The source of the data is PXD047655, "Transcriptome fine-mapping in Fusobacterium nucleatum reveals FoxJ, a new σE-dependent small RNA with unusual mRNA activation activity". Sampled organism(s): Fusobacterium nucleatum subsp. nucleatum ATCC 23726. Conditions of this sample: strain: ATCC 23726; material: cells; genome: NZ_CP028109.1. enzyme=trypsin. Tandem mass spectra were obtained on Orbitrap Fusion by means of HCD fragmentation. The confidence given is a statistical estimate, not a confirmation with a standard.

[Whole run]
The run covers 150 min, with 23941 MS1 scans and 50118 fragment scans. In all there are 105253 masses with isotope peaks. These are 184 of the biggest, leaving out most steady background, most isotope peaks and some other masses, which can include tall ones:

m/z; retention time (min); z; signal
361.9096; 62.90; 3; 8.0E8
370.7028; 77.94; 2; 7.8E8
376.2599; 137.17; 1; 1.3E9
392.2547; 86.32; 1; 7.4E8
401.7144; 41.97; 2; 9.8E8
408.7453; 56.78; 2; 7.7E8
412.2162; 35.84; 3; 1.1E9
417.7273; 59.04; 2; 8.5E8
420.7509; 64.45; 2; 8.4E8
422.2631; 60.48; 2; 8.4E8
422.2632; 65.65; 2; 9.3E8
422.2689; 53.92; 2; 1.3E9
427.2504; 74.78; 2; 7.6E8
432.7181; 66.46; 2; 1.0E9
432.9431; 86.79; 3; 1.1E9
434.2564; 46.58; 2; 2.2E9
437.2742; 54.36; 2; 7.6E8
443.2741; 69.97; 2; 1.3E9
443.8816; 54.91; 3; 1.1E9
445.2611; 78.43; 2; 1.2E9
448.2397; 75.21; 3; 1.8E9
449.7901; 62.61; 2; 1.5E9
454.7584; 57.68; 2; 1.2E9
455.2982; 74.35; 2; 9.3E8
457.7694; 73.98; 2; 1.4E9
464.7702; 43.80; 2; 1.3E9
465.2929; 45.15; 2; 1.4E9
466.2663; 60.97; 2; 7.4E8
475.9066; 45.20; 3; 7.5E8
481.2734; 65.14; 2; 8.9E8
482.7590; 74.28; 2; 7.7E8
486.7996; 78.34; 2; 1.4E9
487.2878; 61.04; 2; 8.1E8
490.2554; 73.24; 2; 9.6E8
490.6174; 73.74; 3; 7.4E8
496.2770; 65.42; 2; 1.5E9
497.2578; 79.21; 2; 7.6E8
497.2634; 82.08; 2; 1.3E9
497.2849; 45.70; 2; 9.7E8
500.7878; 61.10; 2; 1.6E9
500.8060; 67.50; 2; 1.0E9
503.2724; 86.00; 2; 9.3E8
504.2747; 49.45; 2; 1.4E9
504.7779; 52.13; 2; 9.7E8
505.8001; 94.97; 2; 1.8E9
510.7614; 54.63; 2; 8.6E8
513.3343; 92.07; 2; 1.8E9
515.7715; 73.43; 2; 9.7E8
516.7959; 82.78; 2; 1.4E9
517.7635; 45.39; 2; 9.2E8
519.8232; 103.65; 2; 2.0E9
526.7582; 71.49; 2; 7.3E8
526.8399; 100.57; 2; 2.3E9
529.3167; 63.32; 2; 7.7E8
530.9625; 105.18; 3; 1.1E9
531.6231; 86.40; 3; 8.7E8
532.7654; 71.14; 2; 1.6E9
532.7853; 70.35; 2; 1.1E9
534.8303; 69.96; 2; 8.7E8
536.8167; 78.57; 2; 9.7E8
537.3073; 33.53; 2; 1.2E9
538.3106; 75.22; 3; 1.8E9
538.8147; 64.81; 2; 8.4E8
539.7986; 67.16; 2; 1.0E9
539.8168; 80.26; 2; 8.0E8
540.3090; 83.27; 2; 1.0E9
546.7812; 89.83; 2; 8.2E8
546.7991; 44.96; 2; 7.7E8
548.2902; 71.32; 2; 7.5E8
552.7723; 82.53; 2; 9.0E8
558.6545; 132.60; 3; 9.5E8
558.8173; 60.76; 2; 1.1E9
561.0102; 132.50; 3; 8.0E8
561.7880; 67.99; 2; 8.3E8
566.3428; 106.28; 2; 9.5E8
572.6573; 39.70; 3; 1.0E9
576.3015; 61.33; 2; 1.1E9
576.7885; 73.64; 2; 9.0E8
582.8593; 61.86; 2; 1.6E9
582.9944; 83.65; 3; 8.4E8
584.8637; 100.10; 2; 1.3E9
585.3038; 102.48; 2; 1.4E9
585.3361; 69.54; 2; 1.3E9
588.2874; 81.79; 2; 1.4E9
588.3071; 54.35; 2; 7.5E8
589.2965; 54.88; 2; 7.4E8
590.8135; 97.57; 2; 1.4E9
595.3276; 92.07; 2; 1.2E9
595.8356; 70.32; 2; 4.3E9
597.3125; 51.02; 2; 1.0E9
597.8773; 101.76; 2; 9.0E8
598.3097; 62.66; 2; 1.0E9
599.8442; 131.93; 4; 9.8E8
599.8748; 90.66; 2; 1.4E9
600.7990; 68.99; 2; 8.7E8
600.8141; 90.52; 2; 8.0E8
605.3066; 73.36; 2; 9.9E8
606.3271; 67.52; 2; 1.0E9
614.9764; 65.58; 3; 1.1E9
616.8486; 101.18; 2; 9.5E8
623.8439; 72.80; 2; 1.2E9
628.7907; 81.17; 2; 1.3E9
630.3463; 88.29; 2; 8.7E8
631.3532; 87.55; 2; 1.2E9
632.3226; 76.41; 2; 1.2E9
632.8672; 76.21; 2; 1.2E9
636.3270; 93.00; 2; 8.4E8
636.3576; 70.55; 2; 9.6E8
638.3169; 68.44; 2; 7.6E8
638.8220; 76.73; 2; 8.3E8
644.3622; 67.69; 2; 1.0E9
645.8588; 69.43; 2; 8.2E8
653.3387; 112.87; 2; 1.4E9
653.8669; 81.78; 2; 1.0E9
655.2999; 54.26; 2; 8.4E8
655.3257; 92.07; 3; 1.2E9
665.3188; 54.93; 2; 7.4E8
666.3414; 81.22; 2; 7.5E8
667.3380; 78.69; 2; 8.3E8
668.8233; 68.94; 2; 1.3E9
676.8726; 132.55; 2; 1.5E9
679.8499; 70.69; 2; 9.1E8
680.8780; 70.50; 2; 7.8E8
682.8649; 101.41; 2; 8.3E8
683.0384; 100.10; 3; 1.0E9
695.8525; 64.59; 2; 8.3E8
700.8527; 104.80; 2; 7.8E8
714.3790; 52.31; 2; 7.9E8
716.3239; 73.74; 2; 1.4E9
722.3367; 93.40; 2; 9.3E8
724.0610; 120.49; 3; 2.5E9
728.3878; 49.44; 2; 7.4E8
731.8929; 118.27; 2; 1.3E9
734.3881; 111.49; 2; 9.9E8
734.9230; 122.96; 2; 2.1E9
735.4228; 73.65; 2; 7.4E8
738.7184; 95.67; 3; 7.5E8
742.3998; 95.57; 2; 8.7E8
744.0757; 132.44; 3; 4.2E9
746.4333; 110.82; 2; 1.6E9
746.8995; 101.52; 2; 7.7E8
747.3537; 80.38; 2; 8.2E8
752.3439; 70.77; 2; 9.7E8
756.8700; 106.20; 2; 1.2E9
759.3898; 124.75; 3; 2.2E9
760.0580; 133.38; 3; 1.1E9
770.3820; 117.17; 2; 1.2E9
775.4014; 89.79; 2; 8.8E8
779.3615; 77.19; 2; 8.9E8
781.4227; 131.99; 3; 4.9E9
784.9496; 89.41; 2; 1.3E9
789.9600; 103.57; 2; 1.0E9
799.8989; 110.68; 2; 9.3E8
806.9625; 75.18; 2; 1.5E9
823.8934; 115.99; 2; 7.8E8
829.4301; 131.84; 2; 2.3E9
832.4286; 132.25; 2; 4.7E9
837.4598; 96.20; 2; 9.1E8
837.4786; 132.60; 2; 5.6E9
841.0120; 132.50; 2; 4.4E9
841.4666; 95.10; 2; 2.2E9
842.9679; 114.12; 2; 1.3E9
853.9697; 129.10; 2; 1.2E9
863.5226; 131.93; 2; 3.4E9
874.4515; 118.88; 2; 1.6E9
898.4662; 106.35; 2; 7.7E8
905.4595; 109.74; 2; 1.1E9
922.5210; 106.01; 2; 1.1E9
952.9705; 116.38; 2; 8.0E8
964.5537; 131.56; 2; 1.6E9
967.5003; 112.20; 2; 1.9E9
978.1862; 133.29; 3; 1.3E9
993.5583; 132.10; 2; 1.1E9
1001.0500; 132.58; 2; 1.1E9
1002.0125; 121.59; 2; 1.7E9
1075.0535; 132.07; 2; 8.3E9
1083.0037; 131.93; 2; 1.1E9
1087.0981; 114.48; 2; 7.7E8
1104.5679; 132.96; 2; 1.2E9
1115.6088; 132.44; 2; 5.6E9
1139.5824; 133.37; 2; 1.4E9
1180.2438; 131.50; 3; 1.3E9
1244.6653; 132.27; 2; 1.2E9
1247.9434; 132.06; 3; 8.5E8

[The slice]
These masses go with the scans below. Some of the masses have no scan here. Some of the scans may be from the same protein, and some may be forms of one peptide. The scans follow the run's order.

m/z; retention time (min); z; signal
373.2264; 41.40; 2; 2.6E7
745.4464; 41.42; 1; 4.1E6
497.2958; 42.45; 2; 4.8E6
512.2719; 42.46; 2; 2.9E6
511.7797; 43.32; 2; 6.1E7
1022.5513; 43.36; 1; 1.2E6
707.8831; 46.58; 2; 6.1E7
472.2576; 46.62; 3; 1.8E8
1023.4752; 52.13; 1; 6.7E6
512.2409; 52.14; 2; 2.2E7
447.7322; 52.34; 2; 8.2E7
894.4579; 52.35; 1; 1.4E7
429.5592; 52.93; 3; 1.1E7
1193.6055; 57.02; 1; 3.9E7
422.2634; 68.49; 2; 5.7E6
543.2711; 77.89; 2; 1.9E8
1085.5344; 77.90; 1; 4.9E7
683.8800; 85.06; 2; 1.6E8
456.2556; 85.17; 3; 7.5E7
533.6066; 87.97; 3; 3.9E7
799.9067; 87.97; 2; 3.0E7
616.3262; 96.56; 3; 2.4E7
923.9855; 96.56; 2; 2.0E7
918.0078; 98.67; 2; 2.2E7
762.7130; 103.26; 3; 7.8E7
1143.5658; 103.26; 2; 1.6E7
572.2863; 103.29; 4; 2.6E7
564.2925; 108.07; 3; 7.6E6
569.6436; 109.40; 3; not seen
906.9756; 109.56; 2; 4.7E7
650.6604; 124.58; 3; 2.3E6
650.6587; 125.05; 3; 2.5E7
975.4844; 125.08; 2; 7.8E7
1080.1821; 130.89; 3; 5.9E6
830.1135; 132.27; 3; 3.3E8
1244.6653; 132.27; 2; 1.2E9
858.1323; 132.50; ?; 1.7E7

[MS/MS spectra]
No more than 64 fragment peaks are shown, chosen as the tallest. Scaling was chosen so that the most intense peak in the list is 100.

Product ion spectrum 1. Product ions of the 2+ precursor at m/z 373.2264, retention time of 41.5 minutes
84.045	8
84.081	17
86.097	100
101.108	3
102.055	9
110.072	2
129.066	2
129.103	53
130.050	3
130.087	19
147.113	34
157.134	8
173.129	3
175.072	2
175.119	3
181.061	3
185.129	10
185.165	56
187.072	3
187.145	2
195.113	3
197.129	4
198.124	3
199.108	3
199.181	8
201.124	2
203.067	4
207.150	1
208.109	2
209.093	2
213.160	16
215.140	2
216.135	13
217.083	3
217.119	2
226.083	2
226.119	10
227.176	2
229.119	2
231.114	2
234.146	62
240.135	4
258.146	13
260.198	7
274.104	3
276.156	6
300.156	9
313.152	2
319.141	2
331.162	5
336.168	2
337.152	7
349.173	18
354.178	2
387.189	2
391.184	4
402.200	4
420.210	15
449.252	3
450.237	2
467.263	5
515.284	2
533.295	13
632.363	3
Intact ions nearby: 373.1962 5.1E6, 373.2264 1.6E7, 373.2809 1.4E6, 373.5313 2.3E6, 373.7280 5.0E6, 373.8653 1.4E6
Proposed sequence: IVLADSK
How sure: secure, 99%
Source protein: DegT/DnrJ/EryC1/StrS aminotransferase family protein (HMPREF0397_1958, D5RFH3)
Identified fragments: K-17 immonium at 84.08, L/I immonium at 86.10, K immonium at 101.11, y1-18 at 129.10, y1-17 at 130.09, y1 at 147.11, LA-28 internal at 157.13, DS-28 internal at 175.07, LA internal at 185.13, a2 at 185.17, AD internal at 187.07, DS internal at 203.07, b2 at 213.16, y2-18 at 216.14, y2-17 at 217.12, y2 at 234.15, y5-18(2+) at 258.15, ADS internal at 274.10, LAD internal at 300.16, y3-18 at 331.16, y3 at 349.17, LADS internal at 387.19, y4-18 at 402.20, y4 at 420.21, y5-18 at 515.28, y5 at 533.30, y6 at 632.36

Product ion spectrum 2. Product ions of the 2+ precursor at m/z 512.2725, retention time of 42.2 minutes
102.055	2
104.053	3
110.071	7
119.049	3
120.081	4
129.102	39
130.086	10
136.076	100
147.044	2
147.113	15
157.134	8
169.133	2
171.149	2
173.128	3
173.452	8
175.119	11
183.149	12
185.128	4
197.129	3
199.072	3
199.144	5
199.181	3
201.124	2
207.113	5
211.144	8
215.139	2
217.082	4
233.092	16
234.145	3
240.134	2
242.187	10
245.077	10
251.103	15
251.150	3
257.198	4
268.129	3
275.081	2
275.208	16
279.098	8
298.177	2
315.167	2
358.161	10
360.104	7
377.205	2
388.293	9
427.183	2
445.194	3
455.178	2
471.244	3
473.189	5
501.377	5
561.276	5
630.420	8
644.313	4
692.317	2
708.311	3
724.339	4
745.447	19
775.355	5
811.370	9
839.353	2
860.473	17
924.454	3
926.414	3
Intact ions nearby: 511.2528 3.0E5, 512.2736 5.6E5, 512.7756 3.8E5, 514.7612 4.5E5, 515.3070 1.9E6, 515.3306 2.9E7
Proposed sequence: YDN[Deamidated]EILKK
How sure: secure, 99%
Source protein: DegT/DnrJ/EryC1/StrS aminotransferase family protein (HMPREF0397_1958, D5RFH3)
Identified fragments: E immonium at 102.06, y1-18 at 129.10, y1-17 at 130.09, Y immonium at 136.08, y1 at 147.11, N[Deamidated]E-28 internal at 217.08, LK internal at 242.19, N[Deamidated]E internal at 245.08, a2 at 251.10, y2-18 at 257.20, y2 at 275.21, b2 at 279.10, N[Deamidated]EI internal at 358.16, DN[Deamidated]E internal at 360.10, y3 at 388.29, N[Deamidated]EIL internal at 471.24, DN[Deamidated]EI internal at 473.19, y4 at 501.38, y5 at 630.42, y6 at 745.45, y7 at 860.47

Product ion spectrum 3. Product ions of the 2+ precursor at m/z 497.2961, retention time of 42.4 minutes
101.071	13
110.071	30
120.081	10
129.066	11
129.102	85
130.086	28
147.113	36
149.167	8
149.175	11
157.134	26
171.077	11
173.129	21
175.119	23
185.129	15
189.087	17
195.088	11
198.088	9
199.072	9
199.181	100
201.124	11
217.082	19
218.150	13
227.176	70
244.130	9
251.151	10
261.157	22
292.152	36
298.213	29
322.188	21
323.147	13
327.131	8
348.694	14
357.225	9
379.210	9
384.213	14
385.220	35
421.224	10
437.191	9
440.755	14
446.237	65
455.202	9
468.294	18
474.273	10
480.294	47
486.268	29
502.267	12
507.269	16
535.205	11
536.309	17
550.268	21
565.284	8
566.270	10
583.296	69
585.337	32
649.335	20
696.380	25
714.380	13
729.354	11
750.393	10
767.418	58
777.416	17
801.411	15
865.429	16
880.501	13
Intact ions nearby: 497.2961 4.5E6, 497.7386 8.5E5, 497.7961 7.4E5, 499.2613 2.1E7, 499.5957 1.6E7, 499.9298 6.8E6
Proposed sequence: LLALHGQNK
How sure: secure, 99%
Source protein: DegT/DnrJ/EryC1/StrS aminotransferase family protein (HMPREF0397_1958, D5RFH3)
Identified fragments: Q immonium at 101.07, H immonium at 110.07, y1-18 at 129.10, y1-17 at 130.09, y1 at 147.11, LA-28 internal at 157.13, LA internal at 185.13, HG internal at 195.09, a2 at 199.18, b2 at 227.18, y2-17 at 244.13, LH internal at 251.15, y2 at 261.16, y5(2+) at 292.15, b3 at 298.21, ALH internal at 322.19, HGQ internal at 323.15, y6(2+) at 348.69, ALHG internal at 379.21, y7(2+) at 384.21, HGQN internal at 437.19, y8(2+) at 440.76, y4 at 446.24, y5-17 at 566.27, y5 at 583.30, y6 at 696.38, y7-17 at 750.39, y7 at 767.42, y8 at 880.50

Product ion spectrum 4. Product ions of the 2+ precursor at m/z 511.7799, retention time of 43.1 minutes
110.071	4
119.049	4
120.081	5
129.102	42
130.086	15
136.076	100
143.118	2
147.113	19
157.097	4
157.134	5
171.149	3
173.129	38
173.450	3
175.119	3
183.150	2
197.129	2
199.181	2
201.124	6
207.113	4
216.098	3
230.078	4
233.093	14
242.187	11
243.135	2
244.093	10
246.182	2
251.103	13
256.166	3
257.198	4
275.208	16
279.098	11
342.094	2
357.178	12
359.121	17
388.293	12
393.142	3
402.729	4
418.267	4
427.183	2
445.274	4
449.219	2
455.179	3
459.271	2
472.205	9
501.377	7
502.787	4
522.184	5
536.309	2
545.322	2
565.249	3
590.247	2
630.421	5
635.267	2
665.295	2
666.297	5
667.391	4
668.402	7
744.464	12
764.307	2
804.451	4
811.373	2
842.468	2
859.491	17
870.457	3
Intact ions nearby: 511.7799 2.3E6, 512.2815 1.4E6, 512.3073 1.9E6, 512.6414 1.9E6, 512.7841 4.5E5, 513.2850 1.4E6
Relative to scan 2, this peptide measures about 0.99 Da lighter. Recurring here: scan 2's b2, y1, y2, y3, y4 and y5. Shifted by that mass: scan 2's y6 to 744.46, y7 to 859.49.
Proposed sequence: YDNEILKK
How sure: secure, 99%
Source protein: DegT/DnrJ/EryC1/StrS aminotransferase family protein (HMPREF0397_1958, D5RFH3)
Identified fragments: y1-18 at 129.10, y1-17 at 130.09, Y immonium at 136.08, y1 at 147.11, NE-28 internal at 216.10, DN internal at 230.08, LK internal at 242.19, EI internal at 243.14, NE internal at 244.09, a2 at 251.10, y2-18 at 257.20, y2 at 275.21, b2 at 279.10, NEI internal at 357.18, DNE internal at 359.12, y3 at 388.29, b3 at 393.14, DNEI internal at 472.21, y4 at 501.38, b4 at 522.18, y5 at 630.42, b5 at 635.27, y6 at 744.46, y7-17 at 842.47, y7 at 859.49

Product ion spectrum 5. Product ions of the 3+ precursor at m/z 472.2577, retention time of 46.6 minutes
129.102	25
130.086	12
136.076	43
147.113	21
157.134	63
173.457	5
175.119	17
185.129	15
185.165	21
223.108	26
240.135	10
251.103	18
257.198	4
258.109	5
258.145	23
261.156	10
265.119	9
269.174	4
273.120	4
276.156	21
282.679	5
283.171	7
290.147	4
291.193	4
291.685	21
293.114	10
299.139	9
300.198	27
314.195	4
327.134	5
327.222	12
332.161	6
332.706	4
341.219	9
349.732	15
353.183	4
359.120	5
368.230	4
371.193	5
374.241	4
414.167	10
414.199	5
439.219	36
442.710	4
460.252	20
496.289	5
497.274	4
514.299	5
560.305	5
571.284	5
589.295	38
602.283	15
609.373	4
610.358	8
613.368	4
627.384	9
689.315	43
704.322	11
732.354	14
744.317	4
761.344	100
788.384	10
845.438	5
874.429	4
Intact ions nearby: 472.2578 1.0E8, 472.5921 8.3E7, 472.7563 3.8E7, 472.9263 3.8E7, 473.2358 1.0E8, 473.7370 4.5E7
Proposed sequence: KKQELVSYYEK
How sure: secure, 99%
Source protein: DegT/DnrJ/EryC1/StrS aminotransferase family protein (HMPREF0397_1958, D5RFH3)
Identified fragments: b2(2+) at 129.10, y1-17 at 130.09, Y immonium at 136.08, y1 at 147.11, b2 at 257.20, y2-18 at 258.15, y2 at 276.16, b5(2+) at 314.20, QEL-18 internal at 353.18, b3-17 at 368.23, QEL internal at 371.19, SYY internal at 414.17, y3 at 439.22, b4-18 at 496.29, b4-17 at 497.27, b4 at 514.30, y4 at 602.28, b5-18 at 609.37, b5-17 at 610.36, b5 at 627.38, y5 at 689.32, y6 at 788.38

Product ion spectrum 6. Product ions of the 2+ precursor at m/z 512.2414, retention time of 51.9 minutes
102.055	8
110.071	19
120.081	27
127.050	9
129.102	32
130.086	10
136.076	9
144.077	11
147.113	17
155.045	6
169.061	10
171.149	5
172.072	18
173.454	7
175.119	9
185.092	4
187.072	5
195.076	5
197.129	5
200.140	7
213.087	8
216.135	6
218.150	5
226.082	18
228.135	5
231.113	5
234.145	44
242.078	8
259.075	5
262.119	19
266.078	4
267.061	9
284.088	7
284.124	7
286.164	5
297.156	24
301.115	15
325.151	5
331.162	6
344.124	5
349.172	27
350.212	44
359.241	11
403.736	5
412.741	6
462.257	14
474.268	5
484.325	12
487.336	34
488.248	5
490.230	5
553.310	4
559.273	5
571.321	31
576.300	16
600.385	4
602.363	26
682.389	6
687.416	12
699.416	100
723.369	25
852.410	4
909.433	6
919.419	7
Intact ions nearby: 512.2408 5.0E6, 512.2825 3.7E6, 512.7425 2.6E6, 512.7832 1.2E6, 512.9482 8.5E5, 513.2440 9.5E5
Proposed sequence: NGEFNIDSK
How sure: secure, 99%
Source protein: DegT/DnrJ/EryC1/StrS aminotransferase family protein (HMPREF0397_1958, D5RFH3)
Identified fragments: E immonium at 102.06, F immonium at 120.08, y1-18 at 129.10, y1-17 at 130.09, a2 at 144.08, y1 at 147.11, b2-17 at 155.05, b2 at 172.07, y2-18 at 216.14, y2 at 234.15, b3-17 at 284.09, b3 at 301.12, y3-18 at 331.16, y3 at 349.17, y4 at 462.26, FNID internal at 490.23, y5-17 at 559.27, y5 at 576.30, y6 at 723.37, y7 at 852.41, y8 at 909.43

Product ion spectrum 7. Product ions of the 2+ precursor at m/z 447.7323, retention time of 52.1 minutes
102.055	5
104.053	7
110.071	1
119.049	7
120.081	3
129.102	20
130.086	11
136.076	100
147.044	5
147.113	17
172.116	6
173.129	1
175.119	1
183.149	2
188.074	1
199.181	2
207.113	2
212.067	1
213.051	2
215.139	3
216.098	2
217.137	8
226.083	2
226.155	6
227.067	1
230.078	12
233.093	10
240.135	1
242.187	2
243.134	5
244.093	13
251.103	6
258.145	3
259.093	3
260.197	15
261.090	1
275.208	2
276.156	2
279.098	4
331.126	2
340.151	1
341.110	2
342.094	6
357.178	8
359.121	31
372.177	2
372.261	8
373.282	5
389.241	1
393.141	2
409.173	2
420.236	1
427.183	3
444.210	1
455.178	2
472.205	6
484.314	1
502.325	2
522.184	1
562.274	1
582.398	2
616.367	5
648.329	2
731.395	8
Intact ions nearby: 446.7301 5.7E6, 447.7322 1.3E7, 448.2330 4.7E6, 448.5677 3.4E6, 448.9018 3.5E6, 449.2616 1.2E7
Against scan 4, this peptide measures about 128.10 Da lighter. Recurring here: scan 4's b2, b3, b4 and y1. Moved by the same mass: that scan's y3 to 260.20 (y2 here), y4 to 373.28 (y3 here), y5 to 502.33 (y4 here), y6 to 616.37 (y5 here), y7 to 731.40 (y6 here).
Proposed sequence: YDNEILK
How sure: secure, 99%
Source protein: DegT/DnrJ/EryC1/StrS aminotransferase family protein (HMPREF0397_1958, D5RFH3)
Identified fragments: E immonium at 102.06, y1-18 at 129.10, y1-17 at 130.09, Y immonium at 136.08, y1 at 147.11, EI-28 internal at 215.14, NE-28 internal at 216.10, NE-18 internal at 226.08, DN internal at 230.08, y2-18 at 242.19, EI internal at 243.13, NE internal at 244.09, a2 at 251.10, y2 at 260.20, b2-18 at 261.09, b2 at 279.10, DNE-18 internal at 341.11, NEI internal at 357.18, DNE internal at 359.12, y3 at 373.28, b3 at 393.14, DNEI internal at 472.21, y4-18 at 484.31, y4 at 502.33, b4 at 522.18, y5 at 616.37, y6 at 731.40

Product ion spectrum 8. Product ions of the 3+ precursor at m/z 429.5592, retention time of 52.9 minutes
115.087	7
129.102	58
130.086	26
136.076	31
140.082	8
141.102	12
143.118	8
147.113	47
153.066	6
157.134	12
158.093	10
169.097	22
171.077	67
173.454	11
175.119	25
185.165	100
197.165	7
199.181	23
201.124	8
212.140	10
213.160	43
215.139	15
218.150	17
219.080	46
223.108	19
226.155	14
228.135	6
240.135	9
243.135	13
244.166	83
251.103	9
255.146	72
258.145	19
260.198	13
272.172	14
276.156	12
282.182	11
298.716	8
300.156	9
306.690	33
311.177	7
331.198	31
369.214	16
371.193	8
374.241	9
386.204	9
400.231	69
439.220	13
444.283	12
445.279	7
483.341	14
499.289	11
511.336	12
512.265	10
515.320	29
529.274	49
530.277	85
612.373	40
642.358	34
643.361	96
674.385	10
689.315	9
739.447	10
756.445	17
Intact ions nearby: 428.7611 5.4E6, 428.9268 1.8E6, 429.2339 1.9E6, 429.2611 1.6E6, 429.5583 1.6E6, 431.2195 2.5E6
Relative to scan 5, this peptide measures about 128.10 Da lighter. Shared peaks include that scan's y1, y2, y3 and y5. Shifted by that mass: that scan's b4 to 386.20 (b3 here), b5 to 499.29 (b4 here).
Proposed sequence: KQELVSYYEK
How sure: probable, 90%
Source protein: DegT/DnrJ/EryC1/StrS aminotransferase family protein (HMPREF0397_1958, D5RFH3)
Identified fragments: y1-18 at 129.10, y1-17 at 130.09, Y immonium at 136.08, y1 at 147.11, b2-17 at 240.14, y2-18 at 258.15, y2 at 276.16, b3 at 386.20, y3 at 439.22, b4 at 499.29, y5 at 689.32

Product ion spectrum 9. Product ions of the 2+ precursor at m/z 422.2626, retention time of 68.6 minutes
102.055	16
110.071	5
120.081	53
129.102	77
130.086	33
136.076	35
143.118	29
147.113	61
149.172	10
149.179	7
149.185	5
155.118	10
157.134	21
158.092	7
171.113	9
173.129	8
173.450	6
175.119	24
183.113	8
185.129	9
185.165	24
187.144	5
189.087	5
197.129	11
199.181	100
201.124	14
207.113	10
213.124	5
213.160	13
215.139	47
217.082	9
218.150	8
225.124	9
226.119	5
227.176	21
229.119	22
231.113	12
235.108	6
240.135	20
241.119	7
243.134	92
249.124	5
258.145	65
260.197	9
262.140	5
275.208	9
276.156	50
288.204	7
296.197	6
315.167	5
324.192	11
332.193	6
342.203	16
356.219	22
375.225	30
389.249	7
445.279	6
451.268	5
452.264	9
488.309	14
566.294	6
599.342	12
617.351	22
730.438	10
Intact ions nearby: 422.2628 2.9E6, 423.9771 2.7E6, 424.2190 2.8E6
Proposed sequence: LIELVEK
How sure: outside chance, 30%
Alternative assignments: ILELVEK - outside chance, 30%; ILEIVEK - outside chance, 30%
Mass alone cannot separate the I and L versions.
Source protein: DegT/DnrJ/EryC1/StrS aminotransferase family protein (HMPREF0397_1958, D5RFH3)
Identified fragments (best match): E immonium at 102.06, y1-18 at 129.10, y1-17 at 130.09, y1 at 147.11, a2 at 199.18, b2 at 227.18, y2-18 at 258.15, y2 at 276.16, ELV-18 internal at 324.19, ELV internal at 342.20, b3 at 356.22, y3 at 375.23, y4 at 488.31, y5-18 at 599.34, y5 at 617.35, y6 at 730.44

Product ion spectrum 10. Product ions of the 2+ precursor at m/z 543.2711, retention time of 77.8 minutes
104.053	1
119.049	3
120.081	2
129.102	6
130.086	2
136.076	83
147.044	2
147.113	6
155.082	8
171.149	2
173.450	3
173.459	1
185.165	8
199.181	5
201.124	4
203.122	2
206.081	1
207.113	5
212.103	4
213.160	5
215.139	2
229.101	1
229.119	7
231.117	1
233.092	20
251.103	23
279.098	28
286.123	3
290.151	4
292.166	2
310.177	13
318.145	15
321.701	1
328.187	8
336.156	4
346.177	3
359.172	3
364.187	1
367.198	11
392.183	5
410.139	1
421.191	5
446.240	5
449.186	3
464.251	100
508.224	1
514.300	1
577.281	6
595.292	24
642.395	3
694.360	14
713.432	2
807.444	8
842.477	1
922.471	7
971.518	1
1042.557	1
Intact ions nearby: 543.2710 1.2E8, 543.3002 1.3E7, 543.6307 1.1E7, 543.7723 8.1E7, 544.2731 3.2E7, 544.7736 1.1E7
Proposed sequence: YDIVMPGYK
How sure: secure, 99%
Source protein: DegT/DnrJ/EryC1/StrS aminotransferase family protein (HMPREF0397_1958, D5RFH3)
Identified fragments: M immonium at 104.05, y1-18 at 129.10, y1-17 at 130.09, Y immonium at 136.08, y1 at 147.11, PG internal at 155.08, IV-28 internal at 185.17, DI-28 internal at 201.12, VM-28 internal at 203.12, IV internal at 213.16, MP internal at 229.10, DI internal at 229.12, VM internal at 231.12, a2 at 251.10, b2 at 279.10, MPG internal at 286.12, y2-18 at 292.17, y2 at 310.18, PGY internal at 318.15, DIV internal at 328.19, a3 at 364.19, y3 at 367.20, b3 at 392.18, y4-18 at 446.24, MPGY internal at 449.19, y4 at 464.25, y5 at 595.29, y6 at 694.36, y7 at 807.44, y8 at 922.47

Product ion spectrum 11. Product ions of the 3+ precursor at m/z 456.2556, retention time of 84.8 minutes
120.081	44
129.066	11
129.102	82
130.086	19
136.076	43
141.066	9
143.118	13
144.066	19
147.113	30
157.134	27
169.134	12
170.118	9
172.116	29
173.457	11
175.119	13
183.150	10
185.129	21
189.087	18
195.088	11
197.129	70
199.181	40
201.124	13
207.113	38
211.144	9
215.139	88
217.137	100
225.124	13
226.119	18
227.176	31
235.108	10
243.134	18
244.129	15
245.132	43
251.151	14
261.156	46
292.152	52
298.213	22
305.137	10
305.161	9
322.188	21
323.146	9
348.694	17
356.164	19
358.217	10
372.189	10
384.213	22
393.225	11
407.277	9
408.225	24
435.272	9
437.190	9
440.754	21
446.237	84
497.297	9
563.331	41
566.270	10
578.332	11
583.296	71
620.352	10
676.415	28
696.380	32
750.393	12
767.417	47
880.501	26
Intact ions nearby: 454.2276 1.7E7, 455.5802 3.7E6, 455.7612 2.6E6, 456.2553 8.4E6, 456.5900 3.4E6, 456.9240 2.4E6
Relative to scan 3, this peptide measures about 373.17 Da heavier. Recurring here: scan 3's y5, y5(2+), y6, y6(2+), y7, y7(2+), y8 and y8(2+).
Proposed sequence: ELMLLALHGQNK
How sure: secure, 99%
Source protein: DegT/DnrJ/EryC1/StrS aminotransferase family protein (HMPREF0397_1958, D5RFH3)
Identified fragments: y1-18 at 129.10, y1-17 at 130.09, y1 at 147.11, a2 at 215.14, b2-18 at 225.12, b2 at 243.13, y2-17 at 244.13, y2 at 261.16, y5(2+) at 292.15, LLA internal at 298.21, ALH internal at 322.19, HGQ internal at 323.15, y6(2+) at 348.69, b3-18 at 356.16, LML internal at 358.22, y3-17 at 372.19, y7(2+) at 384.21, LALH internal at 435.27, HGQN internal at 437.19, y8(2+) at 440.75, y4 at 446.24, y9(2+) at 497.30, y5-17 at 566.27, y5 at 583.30, y6 at 696.38, y7-17 at 750.39, y7 at 767.42, y8 at 880.50

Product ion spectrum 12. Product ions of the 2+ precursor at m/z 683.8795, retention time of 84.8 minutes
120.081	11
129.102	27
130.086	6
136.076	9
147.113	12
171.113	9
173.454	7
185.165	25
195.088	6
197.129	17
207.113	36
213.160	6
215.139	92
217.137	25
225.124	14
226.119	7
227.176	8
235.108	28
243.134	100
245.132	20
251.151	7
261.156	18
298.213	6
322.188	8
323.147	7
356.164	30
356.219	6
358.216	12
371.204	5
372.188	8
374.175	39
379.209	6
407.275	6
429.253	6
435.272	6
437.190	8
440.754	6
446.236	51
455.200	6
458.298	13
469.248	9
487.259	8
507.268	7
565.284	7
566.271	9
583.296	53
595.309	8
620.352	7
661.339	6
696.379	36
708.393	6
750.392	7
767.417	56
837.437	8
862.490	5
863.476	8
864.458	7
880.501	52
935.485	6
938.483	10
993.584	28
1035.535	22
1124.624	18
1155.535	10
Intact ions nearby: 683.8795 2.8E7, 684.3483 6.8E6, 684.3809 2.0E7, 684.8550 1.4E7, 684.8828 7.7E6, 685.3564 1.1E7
Same neutral mass as scan 11, in a different charge state and at about the same time. Shared peaks include scan 11's y1, y2, y4, y5, y6, y7, y8 and y8(2+).
Proposed sequence: ELMLLALHGQNK
How sure: secure, 99%
Source protein: DegT/DnrJ/EryC1/StrS aminotransferase family protein (HMPREF0397_1958, D5RFH3)
Identified fragments: y1-18 at 129.10, y1-17 at 130.09, y1 at 147.11, HG internal at 195.09, a2 at 215.14, LM-28 internal at 217.14, b2-18 at 225.12, LL internal at 227.18, b2 at 243.13, LM internal at 245.13, LH internal at 251.15, y2 at 261.16, LLA internal at 298.21, ALH internal at 322.19, HGQ internal at 323.15, b3-18 at 356.16, LML internal at 358.22, y3-18 at 371.20, y3-17 at 372.19, b3 at 374.18, ALHG internal at 379.21, MLLA internal at 429.25, LALH internal at 435.27, HGQN internal at 437.19, y8(2+) at 440.75, y4 at 446.24, b4-18 at 469.25, b4 at 487.26, y5-17 at 566.27, y5 at 583.30, y6 at 696.38, y7-17 at 750.39, y7 at 767.42, y8-17 at 863.48, y8 at 880.50, y9 at 993.58, y10 at 1124.62
Probable second peptide in the scan: SFVPTEIGYEVK [z=2] - b2 at 235.11, y5 at 595.31, y6 at 708.39, y7 at 837.44, y8 at 938.48, y9 at 1035.54

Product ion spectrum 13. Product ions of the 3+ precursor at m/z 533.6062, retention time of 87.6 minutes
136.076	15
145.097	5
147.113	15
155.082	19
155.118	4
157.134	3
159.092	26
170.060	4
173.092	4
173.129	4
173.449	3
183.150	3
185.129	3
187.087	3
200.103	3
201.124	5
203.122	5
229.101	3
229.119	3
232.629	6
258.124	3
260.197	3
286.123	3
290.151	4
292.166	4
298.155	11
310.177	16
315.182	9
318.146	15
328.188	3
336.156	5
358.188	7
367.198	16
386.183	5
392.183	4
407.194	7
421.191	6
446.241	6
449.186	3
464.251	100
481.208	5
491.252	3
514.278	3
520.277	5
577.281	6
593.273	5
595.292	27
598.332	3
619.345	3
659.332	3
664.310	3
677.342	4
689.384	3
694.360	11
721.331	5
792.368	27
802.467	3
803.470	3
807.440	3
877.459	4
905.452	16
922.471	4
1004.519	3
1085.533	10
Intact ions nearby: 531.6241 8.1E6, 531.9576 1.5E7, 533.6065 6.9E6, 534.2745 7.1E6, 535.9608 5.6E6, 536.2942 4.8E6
Compared with scan 10, this peptide measures about 513.27 Da heavier. Recurring here: that scan's y1, y2, y3, y4, y5, y6, y7 and y8. Shifted by that mass: scan 10's b2 to 792.37 (b7 here), b3 to 905.45 (b8 here).
Proposed sequence: AGAWKYDIVMPGYK
How sure: secure, 99%
Source protein: DegT/DnrJ/EryC1/StrS aminotransferase family protein (HMPREF0397_1958, D5RFH3)
Identified fragments: Y immonium at 136.08, y1 at 147.11, PG internal at 155.08, W immonium at 159.09, b3 at 200.10, DI-28 internal at 201.12, MP internal at 229.10, DI internal at 229.12, y4(2+) at 232.63, AW internal at 258.12, MPG internal at 286.12, y2-18 at 292.17, y2 at 310.18, WK internal at 315.18, PGY internal at 318.15, DIV internal at 328.19, a4 at 358.19, y3 at 367.20, b4 at 386.18, YDI internal at 392.18, KYD internal at 407.19, y4-18 at 446.24, MPGY internal at 449.19, y4 at 464.25, YDIV internal at 491.25, b5 at 514.28, KYDI internal at 520.28, WKYD internal at 593.27, y5 at 595.29, b6-18 at 659.33, b6 at 677.34, y6 at 694.36, b7 at 792.37, y7 at 807.44, a8 at 877.46, b8 at 905.45, y8 at 922.47, b9 at 1004.52, y9 at 1085.53

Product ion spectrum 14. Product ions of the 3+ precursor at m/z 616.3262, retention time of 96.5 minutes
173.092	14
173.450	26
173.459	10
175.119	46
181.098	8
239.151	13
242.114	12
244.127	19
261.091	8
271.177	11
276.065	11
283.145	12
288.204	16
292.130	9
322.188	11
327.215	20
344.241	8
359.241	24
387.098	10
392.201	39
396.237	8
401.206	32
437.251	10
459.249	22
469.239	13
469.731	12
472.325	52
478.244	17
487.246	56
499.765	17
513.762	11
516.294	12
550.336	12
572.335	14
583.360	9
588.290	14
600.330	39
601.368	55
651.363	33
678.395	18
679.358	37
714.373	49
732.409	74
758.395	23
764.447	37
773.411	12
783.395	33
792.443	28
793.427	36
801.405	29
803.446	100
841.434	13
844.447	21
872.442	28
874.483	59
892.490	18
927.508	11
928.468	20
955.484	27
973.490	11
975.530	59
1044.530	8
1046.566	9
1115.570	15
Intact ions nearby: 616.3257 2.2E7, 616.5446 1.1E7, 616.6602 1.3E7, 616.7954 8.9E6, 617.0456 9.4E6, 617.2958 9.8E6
Proposed sequence: RAVC[Carbamidomethyl]LNSATAAMELALR
How sure: secure, 99%
Source protein: DegT/DnrJ/EryC1/StrS aminotransferase family protein (HMPREF0397_1958, D5RFH3)
Identified fragments: AT internal at 173.09, y1 at 175.12, b4(2+) at 244.13, ME internal at 261.09, y2-17 at 271.18, y2 at 288.20, b3 at 327.22, y3 at 359.24, b7-18(2+) at 392.20, b7(2+) at 401.21, b4-18 at 469.24, y4 at 472.33, b9-18(2+) at 478.24, b4 at 487.25, b10-18(2+) at 513.76, a5 at 572.34, y5-18 at 583.36, b5 at 600.33, y5 at 601.37, b6 at 714.37, y6 at 732.41, a7 at 773.41, b7-18 at 783.40, b7 at 801.41, y7 at 803.45, a8 at 844.45, b8 at 872.44, y8 at 874.48, b9-18 at 955.48, b9 at 973.49, y9 at 975.53, b10 at 1044.53, y10 at 1046.57, b11 at 1115.57
Probable second peptide in the scan: VRPYYIYQC[Carbamidomethyl]DLSM[Oxidation]GLEHFR [z=4] - y2 at 322.19, y3 at 459.25, b4 at 516.29, y4 at 588.29, b5 at 679.36, y6 at 758.40, b6 at 792.44

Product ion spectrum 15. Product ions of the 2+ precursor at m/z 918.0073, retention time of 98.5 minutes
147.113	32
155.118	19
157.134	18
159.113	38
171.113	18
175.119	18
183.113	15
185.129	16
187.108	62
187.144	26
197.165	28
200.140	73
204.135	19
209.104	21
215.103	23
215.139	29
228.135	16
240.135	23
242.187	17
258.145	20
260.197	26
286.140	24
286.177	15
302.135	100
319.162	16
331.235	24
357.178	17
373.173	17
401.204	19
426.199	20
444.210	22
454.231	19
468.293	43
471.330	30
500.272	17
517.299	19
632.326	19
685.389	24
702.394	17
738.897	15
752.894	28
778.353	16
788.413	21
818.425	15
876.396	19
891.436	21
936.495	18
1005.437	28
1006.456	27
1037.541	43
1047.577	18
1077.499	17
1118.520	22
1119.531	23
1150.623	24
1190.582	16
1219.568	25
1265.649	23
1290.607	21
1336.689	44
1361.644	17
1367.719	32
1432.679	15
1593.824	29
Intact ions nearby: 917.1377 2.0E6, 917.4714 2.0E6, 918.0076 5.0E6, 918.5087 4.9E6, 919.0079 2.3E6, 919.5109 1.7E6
Proposed sequence: KIGSIADITSFSFHAIK
How sure: secure, 99%
Source protein: DegT/DnrJ/EryC1/StrS aminotransferase family protein (HMPREF0397_1958, D5RFH3)
Identified fragments: y1 at 147.11, IGS-18 internal at 240.14, b2 at 242.19, IGS internal at 258.15, y2 at 260.20, y3 at 331.24, y4 at 468.29, b7 at 685.39, y6 at 702.39, b14(2+) at 752.89, b15(2+) at 788.41, y8 at 936.50, y9 at 1037.54, y10 at 1150.62, y11 at 1265.65, y12 at 1336.69, b13 at 1367.72, y15 at 1593.82
Probable second peptide in the scan: SVDVAAATLEEDDQELK [z=2] - b2 at 187.11, b3 at 302.14, b4 at 401.20, y4 at 517.30, y5 at 632.33, y7 at 876.40, y8 at 1005.44, y9 at 1118.52, y10 at 1219.57, y11 at 1290.61, y12 at 1361.64, y13 at 1432.68

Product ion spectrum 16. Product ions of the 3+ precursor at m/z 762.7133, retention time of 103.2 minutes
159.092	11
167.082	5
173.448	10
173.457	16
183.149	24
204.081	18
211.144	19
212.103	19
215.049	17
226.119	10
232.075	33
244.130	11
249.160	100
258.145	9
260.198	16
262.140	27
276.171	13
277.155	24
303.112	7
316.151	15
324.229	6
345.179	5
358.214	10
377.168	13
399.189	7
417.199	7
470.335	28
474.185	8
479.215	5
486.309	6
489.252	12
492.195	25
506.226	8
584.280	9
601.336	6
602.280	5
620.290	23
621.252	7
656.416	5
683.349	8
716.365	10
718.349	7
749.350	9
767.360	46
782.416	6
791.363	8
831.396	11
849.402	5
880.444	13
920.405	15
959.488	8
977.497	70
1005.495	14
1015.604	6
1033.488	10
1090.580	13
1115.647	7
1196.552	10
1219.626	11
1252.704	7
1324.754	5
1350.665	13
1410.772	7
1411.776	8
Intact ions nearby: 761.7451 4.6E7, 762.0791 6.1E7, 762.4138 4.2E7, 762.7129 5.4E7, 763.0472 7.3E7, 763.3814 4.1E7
Proposed sequence: YLSDLTDKMELPIFKDDDK
How sure: secure, 99%
Source protein: DegT/DnrJ/EryC1/StrS aminotransferase family protein (HMPREF0397_1958, D5RFH3)
Identified fragments: LP-28 internal at 183.15, LP internal at 211.14, y2-18 at 244.13, a2 at 249.16, y2 at 262.14, FK internal at 276.17, b2 at 277.16, LSD internal at 316.15, LPI internal at 324.23, TDK internal at 345.18, PIF internal at 358.21, y3 at 377.17, SDLT internal at 417.20, y4-18 at 474.19, b4 at 479.22, PIFK internal at 486.31, y8(2+) at 489.25, y4 at 492.20, FKDD internal at 506.23, PIFKD internal at 601.34, y5-18 at 602.28, y5 at 620.29, PIFKDD internal at 716.37, y6-18 at 749.35, y6 at 767.36, y7 at 880.44, y8-18 at 959.49, y8 at 977.50, y17(2+) at 1005.50, y9 at 1090.58, b10 at 1196.55, y10 at 1219.63, y11 at 1350.67
Probable second peptide in the scan: AC[Carbamidomethyl]ATTGVIVSAHTSLGTWPILK [z=3] - b2 at 232.08, y2 at 260.20, b3 at 303.11, y4 at 470.34, y5 at 656.42, y10 at 1115.65, y11 at 1252.70, y13 at 1410.77

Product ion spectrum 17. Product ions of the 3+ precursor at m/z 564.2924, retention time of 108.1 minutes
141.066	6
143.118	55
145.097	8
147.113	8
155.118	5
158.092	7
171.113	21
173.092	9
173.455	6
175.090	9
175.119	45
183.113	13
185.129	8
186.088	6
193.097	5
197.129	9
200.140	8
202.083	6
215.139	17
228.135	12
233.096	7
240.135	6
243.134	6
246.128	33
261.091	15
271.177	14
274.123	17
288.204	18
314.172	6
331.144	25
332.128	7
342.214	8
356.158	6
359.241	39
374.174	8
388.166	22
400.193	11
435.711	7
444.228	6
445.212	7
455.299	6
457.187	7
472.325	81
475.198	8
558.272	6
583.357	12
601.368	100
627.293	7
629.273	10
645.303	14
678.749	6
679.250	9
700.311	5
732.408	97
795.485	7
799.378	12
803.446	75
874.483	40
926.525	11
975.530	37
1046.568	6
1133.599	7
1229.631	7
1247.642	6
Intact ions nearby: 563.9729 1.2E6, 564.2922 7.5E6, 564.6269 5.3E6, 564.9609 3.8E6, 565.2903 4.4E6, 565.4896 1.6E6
Relative to scan 14, the neutral mass is about 156.10 Da lighter. The peaks in common include scan 14's y3, y4, y5, y6, y7, y8, y9 and y10. Shifted by that mass: scan 14's b3 to 171.11 (b2 here), b4 to 331.14 (b3 here), b5 to 444.23 (b4 here), b6 to 558.27 (b5 here), b7 to 645.30 (b6 here).
Proposed sequence: AVC[Carbamidomethyl]LNSATAAMELALR
How sure: secure, 99%
Source protein: DegT/DnrJ/EryC1/StrS aminotransferase family protein (HMPREF0397_1958, D5RFH3)
Identified fragments: a2 at 143.12, AT-28 internal at 145.10, y1-17 at 158.09, b2 at 171.11, AT internal at 173.09, y1 at 175.12, LA internal at 185.13, LN-28 internal at 200.14, NS internal at 202.08, EL-28 internal at 215.14, LN internal at 228.14, ME-28 internal at 233.10, EL internal at 243.13, C[Carbamidomethyl]L-28 internal at 246.13, ME internal at 261.09, y2-17 at 271.18, C[Carbamidomethyl]L internal at 274.12, y2 at 288.20, ELA internal at 314.17, b3 at 331.14, AME internal at 332.13, y3-17 at 342.21, y3 at 359.24, MEL internal at 374.17, C[Carbamidomethyl]LN internal at 388.17, b4 at 444.23, AMEL internal at 445.21, y4-17 at 455.30, y4 at 472.33, C[Carbamidomethyl]LNS internal at 475.20, b5 at 558.27, y5-18 at 583.36, y5 at 601.37, b6-18 at 627.29, b6 at 645.30, y6 at 732.41, b8-18 at 799.38, y7 at 803.45, y8 at 874.48, y9 at 975.53, y10 at 1046.57, y11 at 1133.60, y12-18 at 1229.63, y12 at 1247.64

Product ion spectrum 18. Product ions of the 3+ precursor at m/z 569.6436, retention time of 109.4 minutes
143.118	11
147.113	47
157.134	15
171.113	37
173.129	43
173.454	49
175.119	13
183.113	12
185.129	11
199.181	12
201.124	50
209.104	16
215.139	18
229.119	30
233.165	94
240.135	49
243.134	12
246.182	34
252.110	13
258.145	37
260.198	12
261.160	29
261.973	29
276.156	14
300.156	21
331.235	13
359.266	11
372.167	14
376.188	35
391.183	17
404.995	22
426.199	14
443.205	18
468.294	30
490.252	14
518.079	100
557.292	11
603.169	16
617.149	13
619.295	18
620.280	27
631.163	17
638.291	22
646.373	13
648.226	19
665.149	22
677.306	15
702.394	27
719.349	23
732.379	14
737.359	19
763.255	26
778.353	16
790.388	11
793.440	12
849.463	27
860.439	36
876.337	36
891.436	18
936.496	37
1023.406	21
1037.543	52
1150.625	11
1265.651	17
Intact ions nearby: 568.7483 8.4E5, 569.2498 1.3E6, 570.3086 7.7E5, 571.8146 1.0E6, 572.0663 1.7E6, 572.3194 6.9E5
Against scan 15, this peptide measures about 128.09 Da lighter. The peaks in common include that scan's y2, y3, y4, y6, y8, y9, y10 and y11. Moved by the same mass: scan 15's b7 to 557.29 (b6 here).
Proposed sequence: IGSIADITSFSFHAIK
How sure: secure, 99%
Source protein: DegT/DnrJ/EryC1/StrS aminotransferase family protein (HMPREF0397_1958, D5RFH3)
Identified fragments: a2 at 143.12, y1 at 147.11, b2 at 171.11, b3-18 at 240.14, b3 at 258.15, y2 at 260.20, IAD internal at 300.16, y3 at 331.24, SFH internal at 372.17, SFHA internal at 443.21, y4 at 468.29, b6 at 557.29, y6 at 702.39, y7 at 849.46, y8 at 936.50, y9 at 1037.54, y10 at 1150.63, y11 at 1265.65
Probable second peptide in the scan: GGHVDATVLGALEVDEK [z=3] - b3 at 252.11, y2 at 276.16, y3 at 391.18, y4 at 490.25, y5 at 619.30, b7 at 638.29, y6 at 732.38, b8 at 737.36, y8 at 860.44

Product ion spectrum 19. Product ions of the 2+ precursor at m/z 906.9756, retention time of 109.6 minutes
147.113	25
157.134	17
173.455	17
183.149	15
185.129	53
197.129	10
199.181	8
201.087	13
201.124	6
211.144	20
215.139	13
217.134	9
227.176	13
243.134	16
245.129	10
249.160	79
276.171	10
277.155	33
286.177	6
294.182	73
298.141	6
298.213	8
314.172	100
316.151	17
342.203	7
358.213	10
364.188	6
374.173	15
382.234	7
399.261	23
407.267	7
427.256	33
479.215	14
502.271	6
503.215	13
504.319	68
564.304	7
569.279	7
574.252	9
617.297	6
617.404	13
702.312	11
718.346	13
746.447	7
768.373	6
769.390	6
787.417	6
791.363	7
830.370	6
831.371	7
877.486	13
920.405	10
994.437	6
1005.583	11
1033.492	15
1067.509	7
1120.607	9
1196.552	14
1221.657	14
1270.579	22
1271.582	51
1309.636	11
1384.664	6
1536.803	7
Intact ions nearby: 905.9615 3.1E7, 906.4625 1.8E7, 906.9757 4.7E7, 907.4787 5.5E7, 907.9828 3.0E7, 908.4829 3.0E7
Relative to scan 16, this peptide measures about 473.18 Da lighter. Recurring here: that scan's b2, b4 and b10. Moved by the same mass: that scan's y5 to 147.11 (y1 here), y6 to 294.18 (y2 here), y7 to 407.27 (y3 here), y8 to 504.32 (y4 here), y9 to 617.40 (y5 here).
Proposed sequence: YLSDLTDKMELPIFK
How sure: secure, 99%
Source protein: DegT/DnrJ/EryC1/StrS aminotransferase family protein (HMPREF0397_1958, D5RFH3)
Identified fragments: y1 at 147.11, a2 at 249.16, y2-18 at 276.17, b2 at 277.16, y2 at 294.18, LSD-18 internal at 298.14, LSD internal at 316.15, PIF internal at 358.21, b3 at 364.19, MEL internal at 374.17, y3 at 407.27, b4 at 479.22, KMEL internal at 502.27, y4 at 504.32, y5 at 617.40, y6 at 746.45, y7 at 877.49, y8 at 1005.58, b9 at 1067.51, y9 at 1120.61, b10 at 1196.55, y10 at 1221.66, b11 at 1309.64, y13 at 1536.80
Probable second peptide in the scan: LAEIIPFEEAQQYMK [z=2] - b2 at 185.13, b3 at 314.17, b4 at 427.26, y4 at 569.28, y6 at 768.37, y10 at 1270.58

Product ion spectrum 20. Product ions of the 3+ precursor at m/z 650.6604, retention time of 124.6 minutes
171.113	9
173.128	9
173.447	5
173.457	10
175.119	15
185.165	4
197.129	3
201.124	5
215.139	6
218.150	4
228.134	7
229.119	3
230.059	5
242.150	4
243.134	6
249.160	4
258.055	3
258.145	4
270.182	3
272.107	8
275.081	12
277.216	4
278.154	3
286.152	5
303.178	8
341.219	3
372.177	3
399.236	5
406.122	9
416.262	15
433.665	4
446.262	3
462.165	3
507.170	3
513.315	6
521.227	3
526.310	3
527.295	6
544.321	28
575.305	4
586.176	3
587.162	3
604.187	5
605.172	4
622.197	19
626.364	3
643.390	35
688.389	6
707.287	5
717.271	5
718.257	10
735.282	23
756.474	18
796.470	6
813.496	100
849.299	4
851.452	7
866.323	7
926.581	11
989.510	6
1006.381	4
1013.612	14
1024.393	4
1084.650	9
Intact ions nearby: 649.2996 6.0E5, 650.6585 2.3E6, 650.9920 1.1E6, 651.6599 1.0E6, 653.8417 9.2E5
Proposed sequence: C[Carbamidomethyl]NMTDIMASIGLVQLQR
How sure: secure, 99%
Source protein: DegT/DnrJ/EryC1/StrS aminotransferase family protein (HMPREF0397_1958, D5RFH3)
Identified fragments: IG internal at 171.11, SI-28 internal at 173.13, y1 at 175.12, SI internal at 201.12, VQ internal at 228.13, DI internal at 229.12, QL internal at 242.15, b2-17 at 258.06, SIG internal at 258.15, GLV internal at 270.18, b2 at 275.08, y2-17 at 286.15, y2 at 303.18, LVQ internal at 341.22, y3-17 at 399.24, b3 at 406.12, y3 at 416.26, NMTD internal at 462.17, b4 at 507.17, y4-18 at 526.31, y4-17 at 527.30, y4 at 544.32, b5-18 at 604.19, b5-17 at 605.17, b5 at 622.20, y5-17 at 626.36, y5 at 643.39, a6 at 707.29, b6-18 at 717.27, b6-17 at 718.26, b6 at 735.28, y6 at 756.47, y7-17 at 796.47, y7 at 813.50, b7-17 at 849.30, b7 at 866.32, y8 at 926.58, b9-18 at 1006.38, y9 at 1013.61, b9 at 1024.39, y10 at 1084.65

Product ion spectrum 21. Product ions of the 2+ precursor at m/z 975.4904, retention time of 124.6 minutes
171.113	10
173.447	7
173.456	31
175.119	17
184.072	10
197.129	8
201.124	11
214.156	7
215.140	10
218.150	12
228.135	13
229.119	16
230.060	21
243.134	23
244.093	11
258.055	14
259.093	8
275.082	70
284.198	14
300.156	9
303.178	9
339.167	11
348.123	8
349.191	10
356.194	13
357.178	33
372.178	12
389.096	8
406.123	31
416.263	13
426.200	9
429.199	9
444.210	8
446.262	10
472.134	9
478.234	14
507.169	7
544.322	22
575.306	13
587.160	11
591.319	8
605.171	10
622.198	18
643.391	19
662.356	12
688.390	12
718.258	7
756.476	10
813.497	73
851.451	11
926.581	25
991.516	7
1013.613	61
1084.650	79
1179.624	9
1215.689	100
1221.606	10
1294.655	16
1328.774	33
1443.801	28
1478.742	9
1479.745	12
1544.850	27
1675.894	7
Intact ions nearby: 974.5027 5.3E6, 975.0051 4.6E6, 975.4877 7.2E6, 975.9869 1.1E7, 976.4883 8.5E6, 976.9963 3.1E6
Same neutral mass as scan 20, in a different charge state and at about the same time. Shared peaks include that scan's y3, y4, y5, y6, y7, y8, y9 and y10.
Proposed sequence: C[Carbamidomethyl]NMTDIMASIGLVQLQR
How sure: probable, 90%
Source protein: DegT/DnrJ/EryC1/StrS aminotransferase family protein (HMPREF0397_1958, D5RFH3)
Identified fragments: IG internal at 171.11, y1 at 175.12, SI internal at 201.12, VQ internal at 228.14, DI internal at 229.12, b2-17 at 258.06, b2 at 275.08, IGL internal at 284.20, y2 at 303.18, MTD internal at 348.12, b3-17 at 389.10, b3 at 406.12, y3 at 416.26, b4 at 507.17, y4 at 544.32, b5-17 at 605.17, b5 at 622.20, y5 at 643.39, b6-17 at 718.26, y6 at 756.48, y7 at 813.50, y8 at 926.58, y9 at 1013.61, y10 at 1084.65, y11 at 1215.69, y12 at 1328.77, y13 at 1443.80, y14 at 1544.85, y15 at 1675.89

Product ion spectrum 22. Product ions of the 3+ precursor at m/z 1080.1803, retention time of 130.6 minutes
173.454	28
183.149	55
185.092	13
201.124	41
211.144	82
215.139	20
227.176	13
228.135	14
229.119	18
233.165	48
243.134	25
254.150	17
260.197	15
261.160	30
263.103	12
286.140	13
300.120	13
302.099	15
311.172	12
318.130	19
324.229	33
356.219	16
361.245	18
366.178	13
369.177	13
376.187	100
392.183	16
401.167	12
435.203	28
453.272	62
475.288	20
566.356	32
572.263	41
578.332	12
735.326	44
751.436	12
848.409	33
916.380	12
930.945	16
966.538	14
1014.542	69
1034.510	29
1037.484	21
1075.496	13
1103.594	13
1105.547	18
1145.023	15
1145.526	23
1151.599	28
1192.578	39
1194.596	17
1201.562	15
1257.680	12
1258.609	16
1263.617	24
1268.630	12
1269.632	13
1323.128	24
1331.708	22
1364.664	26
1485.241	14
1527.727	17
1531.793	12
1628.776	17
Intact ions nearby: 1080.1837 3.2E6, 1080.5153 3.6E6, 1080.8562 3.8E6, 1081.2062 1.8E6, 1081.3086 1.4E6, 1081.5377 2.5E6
Proposed sequence: LFDIGEGDEVITSAYTYTASASVIYHC[Carbamidomethyl]GAK
How sure: probable, 90%
Source protein: DegT/DnrJ/EryC1/StrS aminotransferase family protein (HMPREF0397_1958, D5RFH3)
Identified fragments: y2-17 at 201.12, a2 at 233.17, b2 at 261.16, DIG internal at 286.14, EGD internal at 302.10, b3 at 376.19, GDEV internal at 401.17, y4 at 435.20, y5 at 572.26, y6 at 735.33, y7 at 848.41, y9 at 1034.51, b10 at 1075.50, y10 at 1105.55, y11 at 1192.58, y12 at 1263.62, y13 at 1364.66, y14 at 1527.73, y15 at 1628.78

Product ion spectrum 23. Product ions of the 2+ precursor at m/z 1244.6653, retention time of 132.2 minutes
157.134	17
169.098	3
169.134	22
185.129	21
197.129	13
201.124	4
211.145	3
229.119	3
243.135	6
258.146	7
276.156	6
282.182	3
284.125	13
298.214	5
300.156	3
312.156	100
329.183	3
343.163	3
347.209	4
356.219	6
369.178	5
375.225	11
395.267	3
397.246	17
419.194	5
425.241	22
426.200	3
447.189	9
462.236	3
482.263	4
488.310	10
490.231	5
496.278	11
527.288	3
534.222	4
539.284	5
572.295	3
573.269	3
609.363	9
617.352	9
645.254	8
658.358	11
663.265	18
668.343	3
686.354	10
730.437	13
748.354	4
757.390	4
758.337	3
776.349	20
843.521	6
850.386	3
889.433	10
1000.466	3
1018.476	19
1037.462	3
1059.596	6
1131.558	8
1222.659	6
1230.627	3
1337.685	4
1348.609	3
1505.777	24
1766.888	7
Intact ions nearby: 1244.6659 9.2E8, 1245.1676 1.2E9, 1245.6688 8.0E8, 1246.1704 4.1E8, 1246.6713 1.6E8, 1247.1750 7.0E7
Proposed sequence: AIIPVDIGGFPADYSEILEIVEK
How sure: secure, 99%
Source protein: DegT/DnrJ/EryC1/StrS aminotransferase family protein (HMPREF0397_1958, D5RFH3)
Identified fragments: a2 at 157.13, b2 at 185.13, y2-18 at 258.15, y2 at 276.16, PAD internal at 284.13, b3 at 298.21, PVD internal at 312.16, DIGG internal at 343.16, EIL internal at 356.22, y3 at 375.23, b4 at 395.27, IPVD internal at 425.24, PADY internal at 447.19, PVDIG internal at 482.26, y4 at 488.31, PADYS internal at 534.22, PVDIGG internal at 539.28, b6 at 609.36, y5 at 617.35, PADYSE internal at 663.27, y6 at 730.44, y7 at 843.52, y9 at 1059.60, y10 at 1222.66, y11 at 1337.69, y13 at 1505.78, y16 at 1766.89

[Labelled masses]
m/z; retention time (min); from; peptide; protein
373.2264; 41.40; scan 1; IVLADSK; DegT/DnrJ/EryC1/StrS aminotransferase family protein (D5RFH3)
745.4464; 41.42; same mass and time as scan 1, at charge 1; IVLADSK; DegT/DnrJ/EryC1/StrS aminotransferase family protein (D5RFH3)
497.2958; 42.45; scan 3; LLALHGQNK; DegT/DnrJ/EryC1/StrS aminotransferase family protein (D5RFH3)
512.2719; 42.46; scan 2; YDN[Deamidated]EILKK; DegT/DnrJ/EryC1/StrS aminotransferase family protein (D5RFH3)
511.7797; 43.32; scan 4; YDNEILKK; DegT/DnrJ/EryC1/StrS aminotransferase family protein (D5RFH3)
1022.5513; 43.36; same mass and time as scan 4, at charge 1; YDNEILKK; DegT/DnrJ/EryC1/StrS aminotransferase family protein (D5RFH3)
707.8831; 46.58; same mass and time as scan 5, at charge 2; KKQELVSYYEK; DegT/DnrJ/EryC1/StrS aminotransferase family protein (D5RFH3)
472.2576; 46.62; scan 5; KKQELVSYYEK; DegT/DnrJ/EryC1/StrS aminotransferase family protein (D5RFH3)
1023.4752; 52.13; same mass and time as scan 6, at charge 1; NGEFNIDSK; DegT/DnrJ/EryC1/StrS aminotransferase family protein (D5RFH3)
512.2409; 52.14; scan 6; NGEFNIDSK; DegT/DnrJ/EryC1/StrS aminotransferase family protein (D5RFH3)
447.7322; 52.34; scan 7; YDNEILK; DegT/DnrJ/EryC1/StrS aminotransferase family protein (D5RFH3)
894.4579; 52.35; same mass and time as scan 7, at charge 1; YDNEILK; DegT/DnrJ/EryC1/StrS aminotransferase family protein (D5RFH3)
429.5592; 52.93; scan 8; KQELVSYYEK; DegT/DnrJ/EryC1/StrS aminotransferase family protein (D5RFH3)
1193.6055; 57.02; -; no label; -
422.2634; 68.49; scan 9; LIELVEK (I or L uncertain); DegT/DnrJ/EryC1/StrS aminotransferase family protein (D5RFH3)
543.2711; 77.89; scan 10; YDIVMPGYK; DegT/DnrJ/EryC1/StrS aminotransferase family protein (D5RFH3)
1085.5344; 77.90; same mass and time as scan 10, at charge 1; YDIVMPGYK; DegT/DnrJ/EryC1/StrS aminotransferase family protein (D5RFH3)
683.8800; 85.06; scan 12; ELMLLALHGQNK; DegT/DnrJ/EryC1/StrS aminotransferase family protein (D5RFH3)
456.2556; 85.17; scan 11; ELMLLALHGQNK; DegT/DnrJ/EryC1/StrS aminotransferase family protein (D5RFH3)
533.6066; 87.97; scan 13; AGAWKYDIVMPGYK; DegT/DnrJ/EryC1/StrS aminotransferase family protein (D5RFH3)
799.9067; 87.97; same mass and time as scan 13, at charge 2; AGAWKYDIVMPGYK; DegT/DnrJ/EryC1/StrS aminotransferase family protein (D5RFH3)
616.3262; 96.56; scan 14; RAVC[Carbamidomethyl]LNSATAAMELALR; DegT/DnrJ/EryC1/StrS aminotransferase family protein (D5RFH3)
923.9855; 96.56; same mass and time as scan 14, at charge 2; RAVC[Carbamidomethyl]LNSATAAMELALR; DegT/DnrJ/EryC1/StrS aminotransferase family protein (D5RFH3)
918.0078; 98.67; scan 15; KIGSIADITSFSFHAIK; DegT/DnrJ/EryC1/StrS aminotransferase family protein (D5RFH3)
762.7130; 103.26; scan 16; YLSDLTDKMELPIFKDDDK; DegT/DnrJ/EryC1/StrS aminotransferase family protein (D5RFH3)
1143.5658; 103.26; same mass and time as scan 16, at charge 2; YLSDLTDKMELPIFKDDDK; DegT/DnrJ/EryC1/StrS aminotransferase family protein (D5RFH3)
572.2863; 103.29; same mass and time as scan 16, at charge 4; YLSDLTDKMELPIFKDDDK; DegT/DnrJ/EryC1/StrS aminotransferase family protein (D5RFH3)
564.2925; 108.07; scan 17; AVC[Carbamidomethyl]LNSATAAMELALR; DegT/DnrJ/EryC1/StrS aminotransferase family protein (D5RFH3)
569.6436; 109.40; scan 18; IGSIADITSFSFHAIK; DegT/DnrJ/EryC1/StrS aminotransferase family protein (D5RFH3)
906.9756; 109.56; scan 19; YLSDLTDKMELPIFK; DegT/DnrJ/EryC1/StrS aminotransferase family protein (D5RFH3)
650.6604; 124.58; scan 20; C[Carbamidomethyl]NMTDIMASIGLVQLQR; DegT/DnrJ/EryC1/StrS aminotransferase family protein (D5RFH3)
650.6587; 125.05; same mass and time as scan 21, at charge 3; C[Carbamidomethyl]NMTDIMASIGLVQLQR; DegT/DnrJ/EryC1/StrS aminotransferase family protein (D5RFH3)
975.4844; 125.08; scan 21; C[Carbamidomethyl]NMTDIMASIGLVQLQR; DegT/DnrJ/EryC1/StrS aminotransferase family protein (D5RFH3)
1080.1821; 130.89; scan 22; LFDIGEGDEVITSAYTYTASASVIYHC[Carbamidomethyl]GAK; DegT/DnrJ/EryC1/StrS aminotransferase family protein (D5RFH3)
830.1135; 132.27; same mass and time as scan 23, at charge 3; AIIPVDIGGFPADYSEILEIVEK; DegT/DnrJ/EryC1/StrS aminotransferase family protein (D5RFH3)
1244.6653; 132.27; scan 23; AIIPVDIGGFPADYSEILEIVEK; DegT/DnrJ/EryC1/StrS aminotransferase family protein (D5RFH3)
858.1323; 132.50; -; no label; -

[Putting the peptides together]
- Scans 1, 2, 3, 4, 5, 6, 7, 8, 9, 10, 11, 12, 13, 14, 15, 16, 17, 18, 19, 20, 21, 22 and 23: 20 peptides of DegT/DnrJ/EryC1/StrS aminotransferase family protein (HMPREF0397_1958, D5RFH3). These scans cover residues 57-119, 131-153, 190-206, 232-243 and 251-318 of its 409 residues.